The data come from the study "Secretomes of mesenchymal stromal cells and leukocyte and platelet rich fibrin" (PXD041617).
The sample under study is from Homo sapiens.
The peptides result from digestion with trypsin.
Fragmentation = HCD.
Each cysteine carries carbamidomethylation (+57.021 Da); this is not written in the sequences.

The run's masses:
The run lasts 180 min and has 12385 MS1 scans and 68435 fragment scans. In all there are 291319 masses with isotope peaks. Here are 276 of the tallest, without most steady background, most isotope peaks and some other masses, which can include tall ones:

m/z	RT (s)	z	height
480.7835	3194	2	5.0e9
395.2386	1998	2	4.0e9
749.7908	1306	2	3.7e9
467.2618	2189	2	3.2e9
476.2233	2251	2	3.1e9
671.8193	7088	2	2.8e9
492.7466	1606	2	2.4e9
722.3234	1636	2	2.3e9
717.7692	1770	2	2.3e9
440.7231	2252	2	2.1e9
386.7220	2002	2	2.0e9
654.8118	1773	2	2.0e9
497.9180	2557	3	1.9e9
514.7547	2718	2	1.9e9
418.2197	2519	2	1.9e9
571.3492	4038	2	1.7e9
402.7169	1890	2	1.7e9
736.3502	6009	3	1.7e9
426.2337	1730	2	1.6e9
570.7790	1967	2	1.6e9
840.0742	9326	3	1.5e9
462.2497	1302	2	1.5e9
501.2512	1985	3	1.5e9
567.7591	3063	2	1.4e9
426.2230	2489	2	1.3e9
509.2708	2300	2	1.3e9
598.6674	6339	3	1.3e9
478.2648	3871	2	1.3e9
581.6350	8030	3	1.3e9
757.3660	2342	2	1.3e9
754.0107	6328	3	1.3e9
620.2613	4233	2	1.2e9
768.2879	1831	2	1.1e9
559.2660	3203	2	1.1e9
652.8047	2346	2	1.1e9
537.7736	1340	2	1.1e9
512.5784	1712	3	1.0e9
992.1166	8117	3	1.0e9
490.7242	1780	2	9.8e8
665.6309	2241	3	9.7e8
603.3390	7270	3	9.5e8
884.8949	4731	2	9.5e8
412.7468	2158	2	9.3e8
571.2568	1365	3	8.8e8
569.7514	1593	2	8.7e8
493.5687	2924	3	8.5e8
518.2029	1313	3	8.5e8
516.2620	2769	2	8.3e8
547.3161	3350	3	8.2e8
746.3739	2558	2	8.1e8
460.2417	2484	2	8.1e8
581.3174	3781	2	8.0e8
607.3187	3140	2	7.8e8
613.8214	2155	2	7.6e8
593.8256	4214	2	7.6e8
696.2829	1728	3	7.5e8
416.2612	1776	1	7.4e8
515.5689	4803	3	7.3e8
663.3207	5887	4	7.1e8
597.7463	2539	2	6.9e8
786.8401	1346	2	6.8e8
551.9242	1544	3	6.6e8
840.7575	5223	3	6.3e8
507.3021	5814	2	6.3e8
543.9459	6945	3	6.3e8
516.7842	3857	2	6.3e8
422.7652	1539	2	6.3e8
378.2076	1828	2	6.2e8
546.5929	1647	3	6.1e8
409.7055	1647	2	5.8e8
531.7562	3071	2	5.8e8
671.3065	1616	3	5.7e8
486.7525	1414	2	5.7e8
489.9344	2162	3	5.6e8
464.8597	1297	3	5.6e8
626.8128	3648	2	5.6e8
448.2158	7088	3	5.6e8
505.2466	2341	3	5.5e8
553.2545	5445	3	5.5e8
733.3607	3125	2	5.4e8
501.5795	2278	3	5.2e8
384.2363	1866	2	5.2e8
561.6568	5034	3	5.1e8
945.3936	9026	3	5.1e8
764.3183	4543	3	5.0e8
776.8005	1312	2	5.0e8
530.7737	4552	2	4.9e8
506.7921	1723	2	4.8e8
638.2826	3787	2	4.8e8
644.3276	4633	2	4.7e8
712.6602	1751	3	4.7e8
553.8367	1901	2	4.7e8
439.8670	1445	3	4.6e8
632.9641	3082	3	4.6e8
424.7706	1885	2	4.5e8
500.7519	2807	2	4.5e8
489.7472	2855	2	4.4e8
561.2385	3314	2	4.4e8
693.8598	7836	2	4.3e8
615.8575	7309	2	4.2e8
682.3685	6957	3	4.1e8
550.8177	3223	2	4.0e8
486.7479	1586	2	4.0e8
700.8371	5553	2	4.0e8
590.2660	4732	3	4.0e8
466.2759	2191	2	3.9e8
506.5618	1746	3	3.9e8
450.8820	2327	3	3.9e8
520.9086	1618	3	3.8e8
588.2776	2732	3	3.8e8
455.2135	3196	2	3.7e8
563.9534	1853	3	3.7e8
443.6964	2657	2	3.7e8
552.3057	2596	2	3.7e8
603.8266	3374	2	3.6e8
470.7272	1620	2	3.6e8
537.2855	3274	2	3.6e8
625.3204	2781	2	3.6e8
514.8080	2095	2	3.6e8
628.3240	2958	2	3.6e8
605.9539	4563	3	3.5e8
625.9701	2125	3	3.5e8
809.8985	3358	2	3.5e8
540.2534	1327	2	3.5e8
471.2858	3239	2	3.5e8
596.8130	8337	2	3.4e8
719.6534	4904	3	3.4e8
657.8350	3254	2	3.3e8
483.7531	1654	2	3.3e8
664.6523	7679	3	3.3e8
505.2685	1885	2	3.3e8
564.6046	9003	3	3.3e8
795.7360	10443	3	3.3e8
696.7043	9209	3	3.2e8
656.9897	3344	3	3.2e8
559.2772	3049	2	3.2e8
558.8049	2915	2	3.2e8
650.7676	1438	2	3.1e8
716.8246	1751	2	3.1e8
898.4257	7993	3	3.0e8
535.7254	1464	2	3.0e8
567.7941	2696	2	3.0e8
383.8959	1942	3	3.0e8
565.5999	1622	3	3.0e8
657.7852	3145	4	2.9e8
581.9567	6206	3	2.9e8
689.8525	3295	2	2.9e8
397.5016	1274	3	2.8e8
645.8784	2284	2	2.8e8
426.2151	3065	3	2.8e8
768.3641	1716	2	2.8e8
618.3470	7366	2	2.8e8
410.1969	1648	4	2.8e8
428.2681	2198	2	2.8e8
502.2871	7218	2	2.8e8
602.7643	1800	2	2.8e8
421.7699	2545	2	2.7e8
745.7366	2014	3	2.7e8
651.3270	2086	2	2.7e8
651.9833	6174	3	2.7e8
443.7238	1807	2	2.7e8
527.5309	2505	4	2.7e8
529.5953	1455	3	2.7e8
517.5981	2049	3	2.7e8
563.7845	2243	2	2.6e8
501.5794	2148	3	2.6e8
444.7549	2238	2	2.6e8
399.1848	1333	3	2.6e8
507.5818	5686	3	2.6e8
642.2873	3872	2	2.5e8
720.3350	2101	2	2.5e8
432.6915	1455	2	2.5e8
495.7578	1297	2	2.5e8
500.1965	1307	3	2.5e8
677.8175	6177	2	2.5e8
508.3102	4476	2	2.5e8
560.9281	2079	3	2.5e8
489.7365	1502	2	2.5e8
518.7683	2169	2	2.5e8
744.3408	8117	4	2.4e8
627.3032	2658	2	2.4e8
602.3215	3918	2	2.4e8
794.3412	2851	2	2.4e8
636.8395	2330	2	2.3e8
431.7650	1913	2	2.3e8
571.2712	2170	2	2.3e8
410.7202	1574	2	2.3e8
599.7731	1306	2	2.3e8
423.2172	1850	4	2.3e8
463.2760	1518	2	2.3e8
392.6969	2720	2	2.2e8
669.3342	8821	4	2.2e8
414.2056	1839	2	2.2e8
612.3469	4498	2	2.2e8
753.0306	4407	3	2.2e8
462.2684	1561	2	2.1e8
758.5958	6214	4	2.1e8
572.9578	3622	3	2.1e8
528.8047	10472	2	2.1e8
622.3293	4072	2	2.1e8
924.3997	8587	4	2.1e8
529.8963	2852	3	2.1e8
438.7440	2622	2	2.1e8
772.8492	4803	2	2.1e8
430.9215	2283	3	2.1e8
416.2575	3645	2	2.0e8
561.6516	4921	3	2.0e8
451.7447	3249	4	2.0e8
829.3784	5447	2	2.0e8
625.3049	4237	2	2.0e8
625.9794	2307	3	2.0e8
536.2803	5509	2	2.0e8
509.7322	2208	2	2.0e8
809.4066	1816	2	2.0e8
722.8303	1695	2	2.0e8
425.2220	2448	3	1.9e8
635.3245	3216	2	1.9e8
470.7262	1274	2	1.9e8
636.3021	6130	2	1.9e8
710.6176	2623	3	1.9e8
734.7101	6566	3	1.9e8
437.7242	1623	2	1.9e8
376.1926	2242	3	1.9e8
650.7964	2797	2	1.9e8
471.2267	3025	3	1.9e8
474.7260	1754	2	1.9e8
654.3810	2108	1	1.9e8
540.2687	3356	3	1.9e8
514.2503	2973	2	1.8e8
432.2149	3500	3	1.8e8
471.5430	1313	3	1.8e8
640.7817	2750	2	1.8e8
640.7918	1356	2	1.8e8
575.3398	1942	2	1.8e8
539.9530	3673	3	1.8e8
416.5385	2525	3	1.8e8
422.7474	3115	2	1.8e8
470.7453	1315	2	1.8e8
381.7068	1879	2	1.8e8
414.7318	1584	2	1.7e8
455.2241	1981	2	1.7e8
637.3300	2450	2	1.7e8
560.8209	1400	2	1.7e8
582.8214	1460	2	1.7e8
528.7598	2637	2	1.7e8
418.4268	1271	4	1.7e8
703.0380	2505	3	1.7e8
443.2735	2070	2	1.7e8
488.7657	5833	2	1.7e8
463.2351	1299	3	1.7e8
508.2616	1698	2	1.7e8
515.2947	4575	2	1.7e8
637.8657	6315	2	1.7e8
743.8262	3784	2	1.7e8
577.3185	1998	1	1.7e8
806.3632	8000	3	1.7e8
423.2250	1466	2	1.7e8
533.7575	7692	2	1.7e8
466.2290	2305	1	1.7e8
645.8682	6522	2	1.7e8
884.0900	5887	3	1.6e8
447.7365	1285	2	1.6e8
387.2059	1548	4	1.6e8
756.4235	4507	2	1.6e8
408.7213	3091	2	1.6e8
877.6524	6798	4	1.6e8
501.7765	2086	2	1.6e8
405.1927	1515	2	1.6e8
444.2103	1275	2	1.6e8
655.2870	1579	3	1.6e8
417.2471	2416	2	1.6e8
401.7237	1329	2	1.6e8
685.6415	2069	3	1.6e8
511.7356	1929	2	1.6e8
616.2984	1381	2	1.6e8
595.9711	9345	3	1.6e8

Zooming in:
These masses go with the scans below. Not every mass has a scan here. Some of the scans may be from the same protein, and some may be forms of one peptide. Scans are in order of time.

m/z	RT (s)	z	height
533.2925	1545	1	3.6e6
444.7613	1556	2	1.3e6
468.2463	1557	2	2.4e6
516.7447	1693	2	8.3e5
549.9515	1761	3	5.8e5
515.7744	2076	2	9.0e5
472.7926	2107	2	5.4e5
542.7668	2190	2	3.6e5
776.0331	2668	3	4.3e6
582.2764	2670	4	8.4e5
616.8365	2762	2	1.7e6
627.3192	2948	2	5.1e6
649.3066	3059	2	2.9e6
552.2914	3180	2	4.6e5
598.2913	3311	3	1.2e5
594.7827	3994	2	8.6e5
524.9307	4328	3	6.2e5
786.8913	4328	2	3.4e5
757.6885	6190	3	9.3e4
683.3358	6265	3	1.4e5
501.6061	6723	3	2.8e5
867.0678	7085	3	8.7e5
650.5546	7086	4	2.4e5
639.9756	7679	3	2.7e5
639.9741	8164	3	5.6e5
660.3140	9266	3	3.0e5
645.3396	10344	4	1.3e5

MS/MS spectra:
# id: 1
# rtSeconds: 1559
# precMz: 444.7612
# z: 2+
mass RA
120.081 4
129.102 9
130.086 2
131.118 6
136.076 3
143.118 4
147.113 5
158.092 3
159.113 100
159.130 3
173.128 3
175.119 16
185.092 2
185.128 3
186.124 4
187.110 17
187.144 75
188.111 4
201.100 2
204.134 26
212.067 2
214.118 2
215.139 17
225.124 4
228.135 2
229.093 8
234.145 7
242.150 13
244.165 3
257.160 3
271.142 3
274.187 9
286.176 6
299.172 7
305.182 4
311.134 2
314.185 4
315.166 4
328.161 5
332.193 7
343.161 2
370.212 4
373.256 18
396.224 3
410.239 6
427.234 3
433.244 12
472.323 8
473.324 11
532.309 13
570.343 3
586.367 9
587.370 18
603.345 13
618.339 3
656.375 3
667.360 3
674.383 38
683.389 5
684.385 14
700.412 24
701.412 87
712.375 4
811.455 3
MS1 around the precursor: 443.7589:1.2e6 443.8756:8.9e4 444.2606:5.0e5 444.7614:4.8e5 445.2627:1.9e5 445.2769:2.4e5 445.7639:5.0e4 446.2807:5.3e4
Putative peptide: TLAAVGAASK
ID confidence: 0.99
Source protein: Talin-1 (TLN1, Q9Y490)
Fragment annotation: {"129.102": "y1-H2O", "130.086": "y1-NH3", "147.113": "y1", "187.144": "a2", "215.139": "b2", "228.135": "int(AVG)", "234.145": "y2", "242.150": "int(AAV)", "286.176": "b3", "299.172": "int(AAVG)", "305.182": "y3", "433.244": "y5", "532.309": "y6", "603.345": "y7", "656.375": "y8-H2O", "674.383": "y8"}

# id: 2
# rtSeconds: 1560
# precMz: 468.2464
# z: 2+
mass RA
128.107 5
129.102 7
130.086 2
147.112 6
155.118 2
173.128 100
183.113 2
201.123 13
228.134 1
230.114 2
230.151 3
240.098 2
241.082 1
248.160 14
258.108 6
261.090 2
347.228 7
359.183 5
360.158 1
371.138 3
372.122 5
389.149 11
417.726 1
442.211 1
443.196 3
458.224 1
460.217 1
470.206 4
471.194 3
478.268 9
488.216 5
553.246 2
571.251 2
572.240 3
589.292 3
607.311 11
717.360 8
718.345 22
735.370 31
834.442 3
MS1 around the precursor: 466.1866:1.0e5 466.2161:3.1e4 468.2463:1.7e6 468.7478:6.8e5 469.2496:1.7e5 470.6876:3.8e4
Putative peptide: TVQEMVTK
ID confidence: 0.99
Source protein: Talin-1 (TLN1, Q9Y490)
Fragment annotation: {"129.102": "y1-H2O", "130.086": "y1-NH3", "147.112": "y1", "173.128": "a2", "183.113": "b2-H2O", "201.123": "b2", "228.134": "int(VQ)", "230.114": "int(QE-CO)", "230.151": "y2-H2O", "240.098": "int(QE-H2O)", "248.160": "y2", "258.108": "int(QE)", "261.090": "int(EM)", "347.228": "y3", "359.183": "y6-H2O²⁺", "360.158": "int(EMV)", "371.138": "int(QEM-H2O)", "389.149": "int(QEM)", "417.726": "y7²⁺", "458.224": "b4", "478.268": "y4", "488.216": "int(VQEM)", "571.251": "b5-H2O", "572.240": "b5-NH3", "607.311": "y5", "717.360": "y6-H2O", "718.345": "y6-NH3", "735.370": "y6", "834.442": "y7"}

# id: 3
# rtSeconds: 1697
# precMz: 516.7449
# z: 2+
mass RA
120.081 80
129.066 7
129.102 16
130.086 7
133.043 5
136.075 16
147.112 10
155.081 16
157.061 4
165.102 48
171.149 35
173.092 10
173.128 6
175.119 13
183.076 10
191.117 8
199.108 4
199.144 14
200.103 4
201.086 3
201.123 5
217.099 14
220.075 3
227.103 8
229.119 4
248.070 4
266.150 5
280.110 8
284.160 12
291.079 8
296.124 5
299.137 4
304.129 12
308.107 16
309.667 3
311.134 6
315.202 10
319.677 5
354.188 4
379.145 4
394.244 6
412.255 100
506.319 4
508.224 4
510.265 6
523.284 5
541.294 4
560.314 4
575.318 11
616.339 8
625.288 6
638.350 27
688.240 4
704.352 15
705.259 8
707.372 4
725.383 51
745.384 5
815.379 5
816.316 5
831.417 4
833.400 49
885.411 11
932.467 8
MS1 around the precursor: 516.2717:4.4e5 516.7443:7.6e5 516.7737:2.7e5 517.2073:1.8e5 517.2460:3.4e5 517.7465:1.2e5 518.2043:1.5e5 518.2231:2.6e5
Putative peptide: FCSPEPPAK
ID confidence: 0.99
Source protein: Talin-1 (TLN1, Q9Y490)
Fragment annotation: {"120.081": "imm(F)", "129.102": "y1-H2O", "130.086": "y1-NH3", "133.043": "imm(C(cam))", "147.112": "y1", "199.108": "int(PE-CO)", "201.123": "y2-NH3", "220.075": "int(CS-CO)", "227.103": "int(PE)", "248.070": "int(CS)", "266.150": "int(PPA)", "280.110": "a2", "308.107": "b2", "315.202": "y3", "319.677": "y6²⁺", "354.188": "y7-H2O²⁺", "394.244": "y4-H2O", "412.255": "y4", "508.224": "precursor-NH3²⁺", "523.284": "y5-H2O", "541.294": "y5", "638.350": "y6", "707.372": "y7-H2O", "725.383": "y7", "885.411": "y8"}

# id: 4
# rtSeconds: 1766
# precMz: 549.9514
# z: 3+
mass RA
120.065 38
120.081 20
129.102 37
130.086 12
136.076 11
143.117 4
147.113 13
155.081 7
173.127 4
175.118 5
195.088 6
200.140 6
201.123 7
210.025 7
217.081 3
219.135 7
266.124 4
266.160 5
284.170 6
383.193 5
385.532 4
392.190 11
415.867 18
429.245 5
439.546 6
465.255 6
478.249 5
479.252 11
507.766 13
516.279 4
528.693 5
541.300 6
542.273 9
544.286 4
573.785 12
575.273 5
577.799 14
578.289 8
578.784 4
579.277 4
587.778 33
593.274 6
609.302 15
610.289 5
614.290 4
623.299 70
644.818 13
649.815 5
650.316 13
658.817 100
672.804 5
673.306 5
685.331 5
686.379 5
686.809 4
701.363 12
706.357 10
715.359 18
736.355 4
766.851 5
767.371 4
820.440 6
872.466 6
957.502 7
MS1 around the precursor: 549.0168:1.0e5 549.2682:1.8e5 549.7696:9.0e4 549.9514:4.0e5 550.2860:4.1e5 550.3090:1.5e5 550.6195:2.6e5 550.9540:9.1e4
Putative peptide: HRVQELGHGCAALVT
ID confidence: 0.99
Source protein: Talin-1 (TLN1, Q9Y490)
Fragment annotation: {"120.065": "y1", "195.088": "int(GH)", "201.123": "y2-H2O", "219.135": "y2", "479.252": "b8²⁺", "507.766": "b9²⁺", "587.778": "b10²⁺", "614.290": "b11-H2O²⁺", "623.299": "b11²⁺", "649.815": "b12-H2O²⁺", "658.817": "b12²⁺", "706.357": "b13-H2O²⁺", "715.359": "b13²⁺", "820.440": "b7", "957.502": "b8"}

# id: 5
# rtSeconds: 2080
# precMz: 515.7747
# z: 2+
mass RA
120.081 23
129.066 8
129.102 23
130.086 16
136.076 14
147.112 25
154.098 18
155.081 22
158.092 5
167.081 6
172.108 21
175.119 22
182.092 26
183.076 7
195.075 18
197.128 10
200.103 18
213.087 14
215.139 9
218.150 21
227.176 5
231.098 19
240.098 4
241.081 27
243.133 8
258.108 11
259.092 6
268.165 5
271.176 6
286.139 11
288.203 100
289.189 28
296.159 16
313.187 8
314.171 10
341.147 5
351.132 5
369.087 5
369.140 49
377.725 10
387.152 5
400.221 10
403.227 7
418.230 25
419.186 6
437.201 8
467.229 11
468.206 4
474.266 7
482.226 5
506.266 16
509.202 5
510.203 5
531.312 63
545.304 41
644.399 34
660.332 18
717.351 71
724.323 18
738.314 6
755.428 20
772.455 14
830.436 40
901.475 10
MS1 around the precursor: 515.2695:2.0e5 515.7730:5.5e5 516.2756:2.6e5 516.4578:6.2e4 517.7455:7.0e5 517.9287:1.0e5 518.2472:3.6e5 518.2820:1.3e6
Putative peptide: EEQILEAAK
ID confidence: 0.99
Source protein: Talin-1 (TLN1, Q9Y490) (or a close relative)
Fragment annotation: {"129.102": "y1-H2O", "130.086": "y1-NH3", "147.112": "y1", "218.150": "y2", "231.098": "a2", "241.081": "b2-H2O", "259.092": "b2", "271.176": "y3-H2O", "289.189": "y3", "296.159": "int(LEA-H2O)", "314.171": "int(LEA)", "369.140": "b3-H2O", "377.725": "y7-H2O²⁺", "387.152": "b3", "400.221": "y4-H2O", "418.230": "y4", "482.226": "b4-H2O", "531.312": "y5", "644.399": "y6", "755.428": "y7-NH3", "772.455": "y7"}

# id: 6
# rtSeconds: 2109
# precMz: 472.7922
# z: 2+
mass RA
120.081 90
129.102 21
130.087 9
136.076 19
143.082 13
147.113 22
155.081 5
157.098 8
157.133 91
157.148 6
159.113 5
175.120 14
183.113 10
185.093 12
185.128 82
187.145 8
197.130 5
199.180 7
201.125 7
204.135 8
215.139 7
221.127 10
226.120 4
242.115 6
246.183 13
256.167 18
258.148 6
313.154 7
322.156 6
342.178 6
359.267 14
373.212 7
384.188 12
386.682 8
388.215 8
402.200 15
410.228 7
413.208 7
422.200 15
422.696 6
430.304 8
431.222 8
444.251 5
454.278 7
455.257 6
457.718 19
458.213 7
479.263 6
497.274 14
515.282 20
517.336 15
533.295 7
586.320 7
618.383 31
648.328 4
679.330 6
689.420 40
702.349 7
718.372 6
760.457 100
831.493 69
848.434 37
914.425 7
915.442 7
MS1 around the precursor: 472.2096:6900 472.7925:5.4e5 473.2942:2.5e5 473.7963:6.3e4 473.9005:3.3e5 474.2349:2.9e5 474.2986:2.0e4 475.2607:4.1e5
Putative peptide: IAAATSALVK
ID confidence: 0.99
Source protein: Talin-1 (TLN1, Q9Y490) (or a close relative)
Fragment annotation: {"129.102": "y1-H2O", "130.087": "y1-NH3", "143.082": "int(AA)", "147.113": "y1", "157.133": "a2", "185.128": "b2", "246.183": "y2", "256.167": "b3", "359.267": "y3", "373.212": "int(TSAL)", "430.304": "y4", "497.274": "b6-H2O", "515.282": "b6", "517.336": "y5", "586.320": "b7", "618.383": "y6", "689.420": "y7", "760.457": "y8", "831.493": "y9"}

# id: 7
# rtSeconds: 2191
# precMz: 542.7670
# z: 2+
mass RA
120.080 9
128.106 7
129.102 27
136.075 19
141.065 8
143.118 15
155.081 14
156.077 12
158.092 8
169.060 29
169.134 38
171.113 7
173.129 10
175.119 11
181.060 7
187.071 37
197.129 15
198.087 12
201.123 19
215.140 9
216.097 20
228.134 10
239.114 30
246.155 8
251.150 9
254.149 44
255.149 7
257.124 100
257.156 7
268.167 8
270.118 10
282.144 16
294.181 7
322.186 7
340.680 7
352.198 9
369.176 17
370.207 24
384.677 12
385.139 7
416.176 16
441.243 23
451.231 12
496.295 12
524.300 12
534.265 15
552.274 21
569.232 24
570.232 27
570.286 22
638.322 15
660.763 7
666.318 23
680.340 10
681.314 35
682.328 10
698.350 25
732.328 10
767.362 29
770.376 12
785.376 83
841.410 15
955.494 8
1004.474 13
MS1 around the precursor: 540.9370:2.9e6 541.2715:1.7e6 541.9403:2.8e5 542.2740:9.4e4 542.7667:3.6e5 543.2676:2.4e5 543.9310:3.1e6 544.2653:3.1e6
Putative peptide: EGISQEALHT
ID confidence: 0.99
Source protein: Talin-1 (TLN1, Q9Y490)
Fragment annotation: {"143.118": "int(GI-CO)", "169.060": "b2-H2O", "171.113": "int(GI)", "173.129": "int(IS-CO)", "187.071": "b2", "198.087": "int(SQ-H2O)", "201.123": "int(IS)", "216.097": "int(SQ)", "239.114": "y2-H2O", "251.150": "int(LH)", "257.124": "y2", "282.144": "b3-H2O", "322.186": "int(ALH)", "352.198": "y3-H2O", "369.176": "b4-H2O", "370.207": "y3", "384.677": "y7-NH3²⁺", "416.176": "int(SQEA)", "441.243": "y4", "451.231": "int(EALH)", "552.274": "y5-H2O", "570.286": "y5", "680.340": "y6-H2O", "681.314": "y6-NH3", "698.350": "y6", "767.362": "y7-H2O", "785.376": "y7", "955.494": "y9"}

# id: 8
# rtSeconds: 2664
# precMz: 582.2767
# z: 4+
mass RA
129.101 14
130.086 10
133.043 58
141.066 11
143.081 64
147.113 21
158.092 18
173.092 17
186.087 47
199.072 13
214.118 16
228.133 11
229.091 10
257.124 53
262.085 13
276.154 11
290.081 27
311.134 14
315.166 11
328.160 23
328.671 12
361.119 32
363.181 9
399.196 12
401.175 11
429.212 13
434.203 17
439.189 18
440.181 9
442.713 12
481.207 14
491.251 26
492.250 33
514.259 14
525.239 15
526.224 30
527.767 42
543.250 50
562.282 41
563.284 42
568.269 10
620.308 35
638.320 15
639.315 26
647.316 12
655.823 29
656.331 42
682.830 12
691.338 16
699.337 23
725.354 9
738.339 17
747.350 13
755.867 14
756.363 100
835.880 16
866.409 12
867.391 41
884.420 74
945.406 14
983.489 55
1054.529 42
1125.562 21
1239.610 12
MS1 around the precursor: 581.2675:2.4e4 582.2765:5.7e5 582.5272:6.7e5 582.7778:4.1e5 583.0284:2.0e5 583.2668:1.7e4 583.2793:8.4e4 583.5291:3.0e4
Putative peptide: AAATNNLCEAANAAVQGHASQEK
ID confidence: 0.99
Source protein: Talin-1 (TLN1, Q9Y490)
Fragment annotation: {"129.101": "y1-H2O", "130.086": "y1-NH3", "133.043": "imm(C(cam))", "143.081": "b2", "147.113": "y1", "158.092": "int(AN-CO)", "173.092": "int(AT)", "186.087": "int(AN)", "214.118": "b3", "228.133": "int(NL)", "229.091": "int(NN)", "257.124": "int(AAN)", "262.085": "int(CE-CO)", "276.154": "y2", "290.081": "int(CE)", "315.166": "b4", "328.160": "int(AANA)", "361.119": "int(CEA)", "401.175": "int(ATNN)", "429.212": "b5", "434.203": "y8-NH3²⁺", "442.713": "y8²⁺", "491.251": "y4", "492.250": "y9²⁺", "525.239": "b6-H2O", "526.224": "b6-NH3", "527.767": "y10²⁺", "543.250": "b6", "562.282": "y5", "563.284": "y11²⁺", "620.308": "y12²⁺", "638.320": "b7-H2O", "639.315": "b7-NH3", "647.316": "y13-NH3²⁺", "655.823": "y13²⁺", "656.331": "b7", "682.830": "y14-NH3²⁺", "691.338": "y14²⁺", "699.337": "y6", "747.350": "y15-NH3²⁺", "755.867": "y15²⁺", "756.363": "y7", "835.880": "y16²⁺", "866.409": "y8-H2O", "867.391": "y8-NH3", "884.420": "y8", "945.406": "b9", "983.489": "y9", "1054.529": "y10", "1125.562": "y11", "1239.610": "y12"}

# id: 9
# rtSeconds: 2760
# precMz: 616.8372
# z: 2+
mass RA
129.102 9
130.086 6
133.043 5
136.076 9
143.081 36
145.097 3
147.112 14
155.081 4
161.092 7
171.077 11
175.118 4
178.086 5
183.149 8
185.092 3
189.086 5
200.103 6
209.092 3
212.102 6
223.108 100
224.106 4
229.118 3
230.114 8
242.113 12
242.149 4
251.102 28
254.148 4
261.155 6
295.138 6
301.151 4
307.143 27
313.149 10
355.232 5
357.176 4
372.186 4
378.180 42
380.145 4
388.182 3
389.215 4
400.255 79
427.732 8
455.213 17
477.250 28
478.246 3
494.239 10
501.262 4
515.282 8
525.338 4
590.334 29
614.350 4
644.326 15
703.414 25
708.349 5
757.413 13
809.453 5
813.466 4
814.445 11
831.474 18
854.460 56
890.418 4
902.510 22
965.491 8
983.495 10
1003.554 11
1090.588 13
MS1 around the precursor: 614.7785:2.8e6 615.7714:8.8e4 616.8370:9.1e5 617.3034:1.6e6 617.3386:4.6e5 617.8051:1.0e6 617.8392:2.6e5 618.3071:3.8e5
Putative peptide: AASTAQLLVACK
ID confidence: 0.99
Source protein: Talin-1 (TLN1, Q9Y490) (or a close relative)
Fragment annotation: {"129.102": "y1-H2O", "130.086": "y1-NH3", "133.043": "imm(C(cam))", "143.081": "b2", "147.112": "y1", "212.102": "b3-H2O", "230.114": "b3", "301.151": "int(TAQ)", "307.143": "y2", "313.149": "b4-H2O", "355.232": "int(QLL)", "378.180": "y3", "388.182": "int(STAQ)", "477.250": "y4", "590.334": "y5", "703.414": "y6", "814.445": "y7-NH3", "831.474": "y7", "902.510": "y8", "1003.554": "y9", "1090.588": "y10"}

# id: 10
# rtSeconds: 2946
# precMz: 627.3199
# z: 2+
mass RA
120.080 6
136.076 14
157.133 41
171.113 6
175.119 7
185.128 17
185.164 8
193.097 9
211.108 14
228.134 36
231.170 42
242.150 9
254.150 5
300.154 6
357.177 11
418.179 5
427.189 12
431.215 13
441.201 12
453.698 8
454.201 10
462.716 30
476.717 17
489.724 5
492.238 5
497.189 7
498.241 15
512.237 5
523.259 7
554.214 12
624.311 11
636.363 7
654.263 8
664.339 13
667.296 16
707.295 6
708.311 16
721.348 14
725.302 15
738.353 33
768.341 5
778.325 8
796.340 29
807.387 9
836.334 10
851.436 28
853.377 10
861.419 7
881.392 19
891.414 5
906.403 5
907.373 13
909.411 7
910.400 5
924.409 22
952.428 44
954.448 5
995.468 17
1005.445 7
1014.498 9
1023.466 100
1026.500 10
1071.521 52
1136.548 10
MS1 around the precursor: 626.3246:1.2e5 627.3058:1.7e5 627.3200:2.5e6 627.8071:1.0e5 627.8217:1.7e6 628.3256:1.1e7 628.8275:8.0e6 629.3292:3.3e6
Putative peptide: VQELGHGCAALV
ID confidence: 0.99
Source protein: Talin-1 (TLN1, Q9Y490)
Fragment annotation: {"211.108": "b2-NH3", "228.134": "b2", "231.170": "y2", "300.154": "int(ELG)", "357.177": "b3", "441.201": "b8²⁺", "476.717": "b9²⁺", "512.237": "b10²⁺", "664.339": "b6", "881.392": "b8", "952.428": "b9", "995.468": "a10", "1023.466": "b10", "1026.500": "y10", "1136.548": "b11"}

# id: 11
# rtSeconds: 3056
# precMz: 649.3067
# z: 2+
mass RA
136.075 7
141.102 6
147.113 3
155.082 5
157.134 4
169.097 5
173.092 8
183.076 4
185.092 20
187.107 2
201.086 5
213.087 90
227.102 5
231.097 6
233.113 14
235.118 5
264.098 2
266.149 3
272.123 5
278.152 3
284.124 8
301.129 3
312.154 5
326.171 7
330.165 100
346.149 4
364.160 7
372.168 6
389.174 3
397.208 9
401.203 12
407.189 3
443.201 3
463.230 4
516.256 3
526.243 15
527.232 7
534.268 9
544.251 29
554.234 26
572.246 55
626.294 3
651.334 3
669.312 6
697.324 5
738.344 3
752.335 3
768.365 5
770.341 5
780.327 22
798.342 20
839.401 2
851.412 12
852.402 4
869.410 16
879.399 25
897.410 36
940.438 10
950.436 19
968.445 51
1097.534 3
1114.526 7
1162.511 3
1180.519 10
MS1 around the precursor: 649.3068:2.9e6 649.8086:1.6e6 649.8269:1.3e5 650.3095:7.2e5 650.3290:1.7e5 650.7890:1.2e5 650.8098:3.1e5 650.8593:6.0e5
Putative peptide: EAAYHPEVAPDV
ID confidence: 0.99
Source protein: Talin-1 (TLN1, Q9Y490)
Fragment annotation: {"136.075": "imm(Y)", "141.102": "int(AP-CO)", "169.097": "int(AP)", "173.092": "a2", "183.076": "b2-H2O", "185.092": "int(PD-CO)", "201.086": "b2", "213.087": "int(PD)", "227.102": "int(PE)", "233.113": "y2", "235.118": "int(HP)", "272.123": "b3", "284.124": "int(APD)", "301.129": "int(YH)", "312.154": "y3-H2O", "326.171": "int(PEV)", "330.165": "y3", "346.149": "int(HPE-H2O)", "364.160": "int(HPE)", "372.168": "int(AYH)", "397.208": "int(PEVA)", "401.203": "y4", "443.201": "int(AAYH)", "463.230": "int(HPEV)", "544.251": "a5", "554.234": "b5-H2O", "572.246": "b5", "770.341": "a7", "780.327": "b7-H2O", "798.342": "b7", "869.410": "a8", "879.399": "b8-H2O", "897.410": "b8", "950.436": "b9-H2O", "968.445": "b9", "1097.534": "y10", "1162.511": "b11-H2O", "1180.519": "b11"}

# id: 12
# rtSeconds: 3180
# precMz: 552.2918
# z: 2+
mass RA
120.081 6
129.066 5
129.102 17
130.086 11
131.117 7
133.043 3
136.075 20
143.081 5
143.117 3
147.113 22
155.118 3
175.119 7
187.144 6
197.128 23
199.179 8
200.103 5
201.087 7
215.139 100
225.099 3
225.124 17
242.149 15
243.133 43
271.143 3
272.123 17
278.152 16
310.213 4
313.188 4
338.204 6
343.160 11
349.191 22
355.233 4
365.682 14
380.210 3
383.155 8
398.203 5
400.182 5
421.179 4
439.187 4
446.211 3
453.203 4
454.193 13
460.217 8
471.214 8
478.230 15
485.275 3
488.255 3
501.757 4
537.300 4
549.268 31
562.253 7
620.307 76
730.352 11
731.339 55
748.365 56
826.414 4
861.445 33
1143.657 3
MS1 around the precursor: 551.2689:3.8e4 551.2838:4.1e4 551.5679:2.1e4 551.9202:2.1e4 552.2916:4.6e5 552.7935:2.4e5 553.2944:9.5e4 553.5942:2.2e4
Putative peptide: ELIQAAEAMK
ID confidence: 0.99
Source protein: Talin-1 (TLN1, Q9Y490) (or a close relative)
Fragment annotation: {"129.102": "y1-H2O", "130.086": "y1-NH3", "143.081": "int(AA)", "147.113": "y1", "200.103": "int(QA)", "201.087": "int(AE)", "215.139": "a2", "225.124": "b2-H2O", "242.149": "int(IQ)", "243.133": "b2", "272.123": "int(AAE)", "278.152": "y2", "313.188": "int(IQA)", "338.204": "b3-H2O", "343.160": "int(AAEA)", "349.191": "y3", "355.233": "int(LIQ)", "365.682": "y7-H2O²⁺", "400.182": "int(QAAE)", "460.217": "y4-H2O", "478.230": "y4", "537.300": "b5-H2O", "549.268": "y5", "620.307": "y6", "730.352": "y7-H2O", "731.339": "y7-NH3", "748.365": "y7", "861.445": "y8"}

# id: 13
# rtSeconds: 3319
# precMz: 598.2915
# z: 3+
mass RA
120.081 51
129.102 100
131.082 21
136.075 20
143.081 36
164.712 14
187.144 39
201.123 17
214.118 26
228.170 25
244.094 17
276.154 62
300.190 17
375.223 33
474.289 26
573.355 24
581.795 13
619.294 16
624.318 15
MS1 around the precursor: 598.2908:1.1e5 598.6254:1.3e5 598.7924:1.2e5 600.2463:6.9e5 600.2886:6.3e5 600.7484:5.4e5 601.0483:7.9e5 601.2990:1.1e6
Putative peptide: AAAFEEQENETVVVKE
ID confidence: 0.90
Source protein: Talin-1 (TLN1, Q9Y490)
Fragment annotation: {"120.081": "imm(F)", "143.081": "b2", "201.123": "int(TV)", "214.118": "b3", "228.170": "int(VK)", "276.154": "y2", "300.190": "int(TVV)", "375.223": "y3", "474.289": "y4", "573.355": "y5"}

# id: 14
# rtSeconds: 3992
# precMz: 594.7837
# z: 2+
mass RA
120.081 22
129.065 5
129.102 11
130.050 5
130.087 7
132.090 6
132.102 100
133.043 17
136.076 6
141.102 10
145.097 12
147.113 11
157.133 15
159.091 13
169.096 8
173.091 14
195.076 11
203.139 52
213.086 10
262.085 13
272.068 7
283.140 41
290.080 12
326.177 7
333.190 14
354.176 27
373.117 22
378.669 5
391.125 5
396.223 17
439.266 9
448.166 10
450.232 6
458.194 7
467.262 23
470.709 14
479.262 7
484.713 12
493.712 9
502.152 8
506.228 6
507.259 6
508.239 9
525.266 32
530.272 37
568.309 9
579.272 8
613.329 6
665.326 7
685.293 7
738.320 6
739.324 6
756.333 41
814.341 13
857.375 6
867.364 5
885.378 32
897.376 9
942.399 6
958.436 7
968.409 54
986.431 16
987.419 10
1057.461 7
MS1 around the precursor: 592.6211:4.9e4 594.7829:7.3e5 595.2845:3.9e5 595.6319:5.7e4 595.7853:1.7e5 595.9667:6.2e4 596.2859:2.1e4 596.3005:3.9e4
Putative peptide: APGQLECETAI
ID confidence: 0.98
Source protein: Talin-1 (TLN1, Q9Y490)
Fragment annotation: {"132.102": "y1", "133.043": "imm(C(cam))", "141.102": "a2", "145.097": "int(TA-CO)", "169.096": "b2", "173.091": "int(TA)", "203.139": "y2", "262.085": "int(EC-CO)", "272.068": "int(EC-H2O)", "283.140": "int(PGQ)", "290.080": "int(EC)", "354.176": "b4", "373.117": "int(CET-H2O)", "391.125": "int(CET)", "396.223": "int(PGQL)", "439.266": "a5", "450.232": "b5-NH3", "467.262": "b5", "525.266": "int(PGQLE)", "579.272": "b6-NH3", "685.293": "int(PGQLEC)", "738.320": "b7-H2O", "756.333": "b7", "857.375": "a8", "867.364": "b8-H2O", "885.378": "b8", "968.409": "b9-H2O", "986.431": "b9", "1057.461": "b10"}

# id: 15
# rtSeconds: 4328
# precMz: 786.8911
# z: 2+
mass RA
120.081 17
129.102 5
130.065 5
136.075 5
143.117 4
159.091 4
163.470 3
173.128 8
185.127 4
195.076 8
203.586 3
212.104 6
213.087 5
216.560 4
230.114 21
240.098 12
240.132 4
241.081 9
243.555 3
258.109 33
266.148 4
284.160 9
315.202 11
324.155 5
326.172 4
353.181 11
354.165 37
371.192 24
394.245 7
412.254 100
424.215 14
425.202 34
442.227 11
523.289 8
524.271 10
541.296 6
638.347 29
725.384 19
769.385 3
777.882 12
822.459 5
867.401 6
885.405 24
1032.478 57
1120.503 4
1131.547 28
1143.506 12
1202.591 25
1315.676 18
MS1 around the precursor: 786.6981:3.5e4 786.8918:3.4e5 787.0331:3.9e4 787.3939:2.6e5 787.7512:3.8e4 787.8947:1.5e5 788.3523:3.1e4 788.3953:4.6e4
Against scan 3, the neutral mass is about 540.29 Da heavier. Shared peaks include scan 3's y3, y4, y6, y7 and y8.
Putative peptide: QELAVFCSPEPPAK
ID confidence: 0.99
Source protein: Talin-1 (TLN1, Q9Y490)
Fragment annotation: {"120.081": "imm(F)", "129.102": "y1-H2O", "185.127": "int(LA)", "230.114": "a2", "240.098": "b2-H2O", "241.081": "b2-NH3", "258.109": "b2", "266.148": "int(PPA)", "315.202": "y3", "324.155": "int(PEP)", "353.181": "b3-H2O", "354.165": "b3-NH3", "371.192": "b3", "394.245": "y4-H2O", "412.254": "y4", "424.215": "b4-H2O", "425.202": "b4-NH3", "442.227": "b4", "523.289": "b5-H2O", "524.271": "b5-NH3", "541.296": "b5", "638.347": "y6", "725.384": "y7", "777.882": "precursor-H2O²⁺", "867.401": "y8-H2O", "885.405": "y8", "1032.478": "b9", "1131.547": "y10", "1143.506": "b10-H2O", "1202.591": "y11", "1315.676": "y12"}

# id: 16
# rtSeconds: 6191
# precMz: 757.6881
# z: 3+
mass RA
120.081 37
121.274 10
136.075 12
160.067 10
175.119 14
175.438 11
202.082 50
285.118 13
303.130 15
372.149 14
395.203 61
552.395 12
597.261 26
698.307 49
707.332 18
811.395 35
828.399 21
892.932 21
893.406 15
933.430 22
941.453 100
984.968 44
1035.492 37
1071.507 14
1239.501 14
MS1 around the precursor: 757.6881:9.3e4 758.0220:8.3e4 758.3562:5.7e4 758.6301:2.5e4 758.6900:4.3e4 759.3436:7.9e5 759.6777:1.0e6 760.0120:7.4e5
Putative peptide: SNTSPEELGPLANQLTSDYGR plus a sodium ion in place of a proton (+21.982 Da), site not determined
ID confidence: 0.90
Source protein: Talin-1 (TLN1, Q9Y490)
Fragment annotation: {"136.075": "imm(Y)", "175.119": "y1", "202.082": "b2", "285.118": "b3-H2O", "303.130": "b3", "372.149": "b4-H2O", "395.203": "y3", "597.261": "y5", "698.307": "y6", "811.395": "y7", "828.399": "y15²⁺", "892.932": "y16²⁺", "941.453": "y17²⁺", "984.968": "y18²⁺", "1035.492": "y19²⁺"}

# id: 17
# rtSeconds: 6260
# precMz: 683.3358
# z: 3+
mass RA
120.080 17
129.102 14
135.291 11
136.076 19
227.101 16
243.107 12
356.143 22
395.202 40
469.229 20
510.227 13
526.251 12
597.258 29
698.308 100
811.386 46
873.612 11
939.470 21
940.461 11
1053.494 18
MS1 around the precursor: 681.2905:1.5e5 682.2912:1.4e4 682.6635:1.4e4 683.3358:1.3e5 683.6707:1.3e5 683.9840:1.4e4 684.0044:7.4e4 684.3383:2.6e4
Compared with scan 16, this peptide measures about 223.06 Da lighter. The peaks in common include that scan's y3, y5 and y6.
Putative peptide: TSPEELGPLANQLTSDYGR
ID confidence: 0.90
Source protein: Talin-1 (TLN1, Q9Y490)
Fragment annotation: {"136.076": "imm(Y)", "227.101": "int(PE)", "243.107": "int(NQ)", "356.143": "int(PEE)", "395.202": "y3", "469.229": "int(PEEL)", "510.227": "y4", "526.251": "int(PEELG)", "597.258": "y5", "698.308": "y6", "811.386": "b8", "1053.494": "y9"}

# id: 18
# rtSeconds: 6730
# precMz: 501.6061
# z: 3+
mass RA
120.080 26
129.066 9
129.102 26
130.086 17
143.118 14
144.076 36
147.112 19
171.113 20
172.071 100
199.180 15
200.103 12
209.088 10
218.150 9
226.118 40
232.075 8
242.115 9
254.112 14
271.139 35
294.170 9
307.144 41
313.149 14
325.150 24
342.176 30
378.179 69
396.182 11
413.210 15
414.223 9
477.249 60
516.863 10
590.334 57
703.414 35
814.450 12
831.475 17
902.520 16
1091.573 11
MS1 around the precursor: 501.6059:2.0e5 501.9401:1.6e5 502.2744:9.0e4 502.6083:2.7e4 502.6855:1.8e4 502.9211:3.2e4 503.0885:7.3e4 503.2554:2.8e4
Relative to scan 9, the neutral mass is about 270.14 Da heavier. Recurring here: that scan's y1, y2, y3, y4, y5, y6, y7 and y8. Shifted by that mass: scan 9's b2 to 413.210 (b4 here).
Putative peptide: [+43.0058]-QVAASTAQLLVACK
ID confidence: 0.85
Source protein: Talin-1 (TLN1, Q9Y490) (or a close relative)
Fragment annotation: {"129.102": "y1-H2O", "130.086": "y1-NH3", "143.118": "int(VA-CO)", "144.076": "a1", "147.112": "y1", "171.113": "int(VA)", "172.071": "b1", "200.103": "int(AQ)", "232.075": "int(AC)", "254.112": "b2-NH3", "271.139": "b2", "307.144": "y2", "325.150": "b3-NH3", "342.176": "b3", "378.179": "y3", "396.182": "b4-NH3", "413.210": "b4", "477.249": "y4", "590.334": "y5", "703.414": "y6", "814.450": "y7-NH3", "831.475": "y7", "902.520": "y8"}

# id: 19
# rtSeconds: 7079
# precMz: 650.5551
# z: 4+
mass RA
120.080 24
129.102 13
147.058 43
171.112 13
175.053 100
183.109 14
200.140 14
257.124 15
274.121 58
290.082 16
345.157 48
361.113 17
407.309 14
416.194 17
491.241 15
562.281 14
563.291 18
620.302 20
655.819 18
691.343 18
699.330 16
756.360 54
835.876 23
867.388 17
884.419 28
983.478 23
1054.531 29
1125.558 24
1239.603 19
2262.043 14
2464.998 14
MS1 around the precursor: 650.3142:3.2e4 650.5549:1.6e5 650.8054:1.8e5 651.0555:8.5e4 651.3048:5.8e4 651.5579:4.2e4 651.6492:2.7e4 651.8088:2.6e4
Relative to scan 8, this peptide measures about 273.11 Da heavier. The peaks in common include that scan's y10, y11, y11²⁺, y12, y12²⁺, y13²⁺, y14²⁺ and y16²⁺. Moved by the same mass: scan 8's b2 to 416.194 (b4 here).
Putative peptide: [+43.0058]-MVAAATNNLCEAANAAVQGHASQEK
ID confidence: 0.90
Source protein: Talin-1 (TLN1, Q9Y490)
Fragment annotation: {"129.102": "y1-H2O", "147.058": "a1", "171.112": "int(VA)", "175.053": "b1", "257.124": "int(AAN)", "274.121": "b2", "290.082": "int(CE)", "345.157": "b3", "361.113": "int(CEA)", "416.194": "b4", "491.241": "y4", "562.281": "y5", "563.291": "y11²⁺", "620.302": "y12²⁺", "655.819": "y13²⁺", "691.343": "y14²⁺", "699.330": "y6", "756.360": "y7", "835.876": "y16²⁺", "867.388": "y8-NH3", "884.419": "y8", "983.478": "y9", "1054.531": "y10", "1125.558": "y11", "1239.603": "y12"}

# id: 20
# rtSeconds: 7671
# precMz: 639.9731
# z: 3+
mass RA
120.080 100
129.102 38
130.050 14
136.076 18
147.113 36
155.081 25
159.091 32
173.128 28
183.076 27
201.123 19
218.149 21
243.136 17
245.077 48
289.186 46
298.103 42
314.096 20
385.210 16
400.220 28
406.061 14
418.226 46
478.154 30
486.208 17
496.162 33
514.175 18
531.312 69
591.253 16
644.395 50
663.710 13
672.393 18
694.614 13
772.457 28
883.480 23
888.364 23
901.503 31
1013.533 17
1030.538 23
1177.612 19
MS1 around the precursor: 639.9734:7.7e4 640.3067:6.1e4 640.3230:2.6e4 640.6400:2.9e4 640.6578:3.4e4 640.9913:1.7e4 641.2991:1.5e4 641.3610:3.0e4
Compared with scan 5, the neutral mass is about 887.36 Da heavier. Recurring here: that scan's y1, y2, y3, y4, y5, y6 and y7.
Putative peptide: [-18.0106]-EADESLNFEEQILEAAK
ID confidence: 0.75
Source protein: Talin-1 (TLN1, Q9Y490), if the peptide is right
Fragment annotation: {"120.080": "imm(F)", "129.102": "y1-H2O", "147.113": "y1", "155.081": "a2", "183.076": "b2", "201.123": "y2-NH3", "218.149": "y2", "243.136": "int(LE)", "245.077": "int(DE)", "289.186": "y3", "298.103": "b3", "385.210": "int(LEAA)", "400.220": "y4-H2O", "418.226": "y4", "496.162": "b5-H2O", "514.175": "b5", "531.312": "y5", "644.395": "y6", "772.457": "y7", "883.480": "y8-H2O", "888.364": "b8", "901.503": "y8", "1030.538": "y9", "1177.612": "y10"}

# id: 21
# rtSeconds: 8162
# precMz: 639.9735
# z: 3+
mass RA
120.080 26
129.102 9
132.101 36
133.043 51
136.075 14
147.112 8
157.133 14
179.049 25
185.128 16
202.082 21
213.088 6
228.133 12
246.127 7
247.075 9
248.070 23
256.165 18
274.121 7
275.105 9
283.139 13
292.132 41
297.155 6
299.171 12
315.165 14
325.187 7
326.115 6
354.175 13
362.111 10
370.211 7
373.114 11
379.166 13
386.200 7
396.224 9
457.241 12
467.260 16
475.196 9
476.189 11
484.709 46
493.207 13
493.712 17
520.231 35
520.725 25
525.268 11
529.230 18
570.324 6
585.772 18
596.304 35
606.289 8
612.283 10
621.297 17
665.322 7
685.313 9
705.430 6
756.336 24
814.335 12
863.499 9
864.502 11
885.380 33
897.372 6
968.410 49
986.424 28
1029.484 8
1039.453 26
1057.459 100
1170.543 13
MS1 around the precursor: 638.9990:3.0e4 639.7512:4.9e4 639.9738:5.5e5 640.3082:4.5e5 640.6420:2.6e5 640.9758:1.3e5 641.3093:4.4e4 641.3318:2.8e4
Against scan 14, the neutral mass is about 729.35 Da heavier. The peaks in common include scan 14's b4, b5, b7, b8, b9, b10 and y1.
Putative peptide: APGQLECETAIAALNSCL
ID confidence: 0.99
Source protein: Talin-1 (TLN1, Q9Y490)
Fragment annotation: {"132.101": "y1", "133.043": "imm(C(cam))", "157.133": "int(AI-CO)", "185.128": "int(AI)", "202.082": "int(NS)", "228.133": "int(LN)", "248.070": "int(SC)", "256.165": "int(AIA)", "274.121": "y2-H2O", "283.139": "int(PGQ)", "292.132": "y2", "297.155": "int(LNS-H2O)", "299.171": "int(GQL)", "315.165": "int(LNS)", "354.175": "b4", "362.111": "int(NSC)", "370.211": "int(AALN)", "379.166": "y3", "386.200": "int(ALNS)", "396.224": "int(PGQL)", "467.260": "b5", "475.196": "y4-H2O", "493.207": "y4", "525.268": "int(PGQLE)", "596.304": "b6", "606.289": "y5", "756.336": "b7", "885.380": "b8", "968.410": "b9-H2O", "986.424": "b9", "1039.453": "b10-H2O", "1057.459": "b10", "1170.543": "b11"}

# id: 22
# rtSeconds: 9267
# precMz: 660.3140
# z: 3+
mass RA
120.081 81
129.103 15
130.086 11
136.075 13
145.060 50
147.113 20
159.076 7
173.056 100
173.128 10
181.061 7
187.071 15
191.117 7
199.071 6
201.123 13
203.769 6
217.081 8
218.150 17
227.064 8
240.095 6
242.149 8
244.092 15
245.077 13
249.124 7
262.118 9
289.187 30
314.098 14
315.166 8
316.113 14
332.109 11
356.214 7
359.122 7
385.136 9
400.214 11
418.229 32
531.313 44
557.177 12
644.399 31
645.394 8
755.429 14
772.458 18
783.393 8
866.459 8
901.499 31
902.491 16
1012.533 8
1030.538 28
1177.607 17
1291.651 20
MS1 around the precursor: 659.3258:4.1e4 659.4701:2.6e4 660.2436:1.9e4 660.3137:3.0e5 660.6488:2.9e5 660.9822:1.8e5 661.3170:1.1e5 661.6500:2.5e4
Against scan 5, the neutral mass is about 948.39 Da heavier. The peaks in common include that scan's y1, y2, y3, y4, y5, y6 and y7.
Putative peptide: [+43.0058]-EADESLNFEEQILEAAK
ID confidence: 0.90
Source protein: Talin-1 (TLN1, Q9Y490)
Fragment annotation: {"120.081": "imm(F)", "129.103": "y1-H2O", "130.086": "y1-NH3", "145.060": "a1", "147.113": "y1", "159.076": "int(AD-CO)", "173.056": "b1", "187.071": "int(AD)", "199.071": "int(ES-H2O)", "201.123": "y2-NH3", "217.081": "int(ES)", "218.150": "y2", "227.064": "int(DE-H2O)", "242.149": "int(QI)", "244.092": "b2", "245.077": "int(DE)", "262.118": "int(NF)", "289.187": "y3", "314.098": "int(DES-H2O)", "315.166": "int(SLN)", "316.113": "int(ADE)", "332.109": "int(DES)", "359.122": "b3", "400.214": "y4-H2O", "418.229": "y4", "531.313": "y5", "644.399": "y6", "755.429": "y7-NH3", "772.458": "y7", "901.499": "y8", "1012.533": "y9-H2O", "1030.538": "y9", "1177.607": "y10", "1291.651": "y11"}

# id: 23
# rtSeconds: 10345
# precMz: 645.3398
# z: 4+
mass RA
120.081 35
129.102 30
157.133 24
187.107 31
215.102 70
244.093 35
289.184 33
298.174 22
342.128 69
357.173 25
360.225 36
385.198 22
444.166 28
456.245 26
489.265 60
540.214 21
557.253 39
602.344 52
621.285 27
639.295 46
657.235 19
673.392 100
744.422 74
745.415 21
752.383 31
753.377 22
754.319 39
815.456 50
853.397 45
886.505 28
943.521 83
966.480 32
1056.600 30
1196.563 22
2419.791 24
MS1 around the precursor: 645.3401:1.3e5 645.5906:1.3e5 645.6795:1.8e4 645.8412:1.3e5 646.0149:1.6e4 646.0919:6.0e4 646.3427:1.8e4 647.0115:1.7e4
Putative peptide: VDPEDPTVIAENELLGAAAAIEAAAK
ID confidence: 0.99
Source protein: Talin-1 (TLN1, Q9Y490)
Fragment annotation: {"129.102": "y1-H2O", "187.107": "a2", "215.102": "b2", "244.093": "int(EN)", "289.184": "y3", "298.174": "int(PTV)", "342.128": "int(DPE)", "357.173": "int(NEL)", "360.225": "y4", "489.265": "y5", "602.344": "y6", "639.295": "int(PEDPTV)", "673.392": "y7", "744.422": "y8", "754.319": "b7", "815.456": "y9", "853.397": "b8", "886.505": "y10", "943.521": "y11", "966.480": "b9", "1056.600": "y12"}

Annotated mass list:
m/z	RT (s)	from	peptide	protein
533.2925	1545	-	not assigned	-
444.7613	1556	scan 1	TLAAVGAASK	TLN1
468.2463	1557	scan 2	TVQEMVTK	TLN1
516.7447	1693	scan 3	FCSPEPPAK	TLN1
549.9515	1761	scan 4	HRVQELGHGCAALVT	TLN1
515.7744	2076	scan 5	EEQILEAAK	TLN1 (or a close relative)
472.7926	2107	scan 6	IAAATSALVK	TLN1 (or a close relative)
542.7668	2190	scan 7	EGISQEALHT	TLN1
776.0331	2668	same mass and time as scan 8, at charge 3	AAATNNLCEAANAAVQGHASQEK	TLN1
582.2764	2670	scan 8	AAATNNLCEAANAAVQGHASQEK	TLN1
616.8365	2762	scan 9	AASTAQLLVACK	TLN1 (or a close relative)
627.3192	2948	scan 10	VQELGHGCAALV	TLN1
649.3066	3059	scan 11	EAAYHPEVAPDV	TLN1
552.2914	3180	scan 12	ELIQAAEAMK	TLN1 (or a close relative)
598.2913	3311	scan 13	AAAFEEQENETVVVKE	TLN1
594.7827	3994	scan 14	APGQLECETAI	TLN1
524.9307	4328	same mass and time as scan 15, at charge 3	QELAVFCSPEPPAK	TLN1
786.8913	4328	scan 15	QELAVFCSPEPPAK	TLN1
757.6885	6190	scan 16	SNTSPEELGPLANQLTSDYGR with a sodium ion in place of a proton (+21.982 Da) (unlocalised)	TLN1
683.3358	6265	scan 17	TSPEELGPLANQLTSDYGR	TLN1
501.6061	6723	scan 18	[+43.0058]-QVAASTAQLLVACK	TLN1 (or a close relative)
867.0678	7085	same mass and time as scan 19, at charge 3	[+43.0058]-MVAAATNNLCEAANAAVQGHASQEK	TLN1
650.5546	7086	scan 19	[+43.0058]-MVAAATNNLCEAANAAVQGHASQEK	TLN1
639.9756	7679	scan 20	[-18.0106]-EADESLNFEEQILEAAK (uncertain)	TLN1, if the peptide is right
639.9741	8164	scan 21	APGQLECETAIAALNSCL	TLN1
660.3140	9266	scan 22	[+43.0058]-EADESLNFEEQILEAAK	TLN1
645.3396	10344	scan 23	VDPEDPTVIAENELLGAAAAIEAAAK	TLN1

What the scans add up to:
- Scans 1, 2, 3, 4, 5, 6, 7, 8, 9, 10, 11, 12, 13, 14, 15, 16, 17, 18, 19, 21, 22 and 23: 22 peptides of Talin-1 (TLN1, Q9Y490). These scans cover residues 1655-1672, 1691-1700, 1742-1751, 1867-1895, 1918-1932, 2155-2168, 2221-2232, 2282-2291, 2296-2321, 2334-2350, 2352-2361, 2399-2423, 2430-2443 and 2477-2492 of its 2541 residues. 5 of the peptides could also come from a close relative. Scan 20 may belong here too.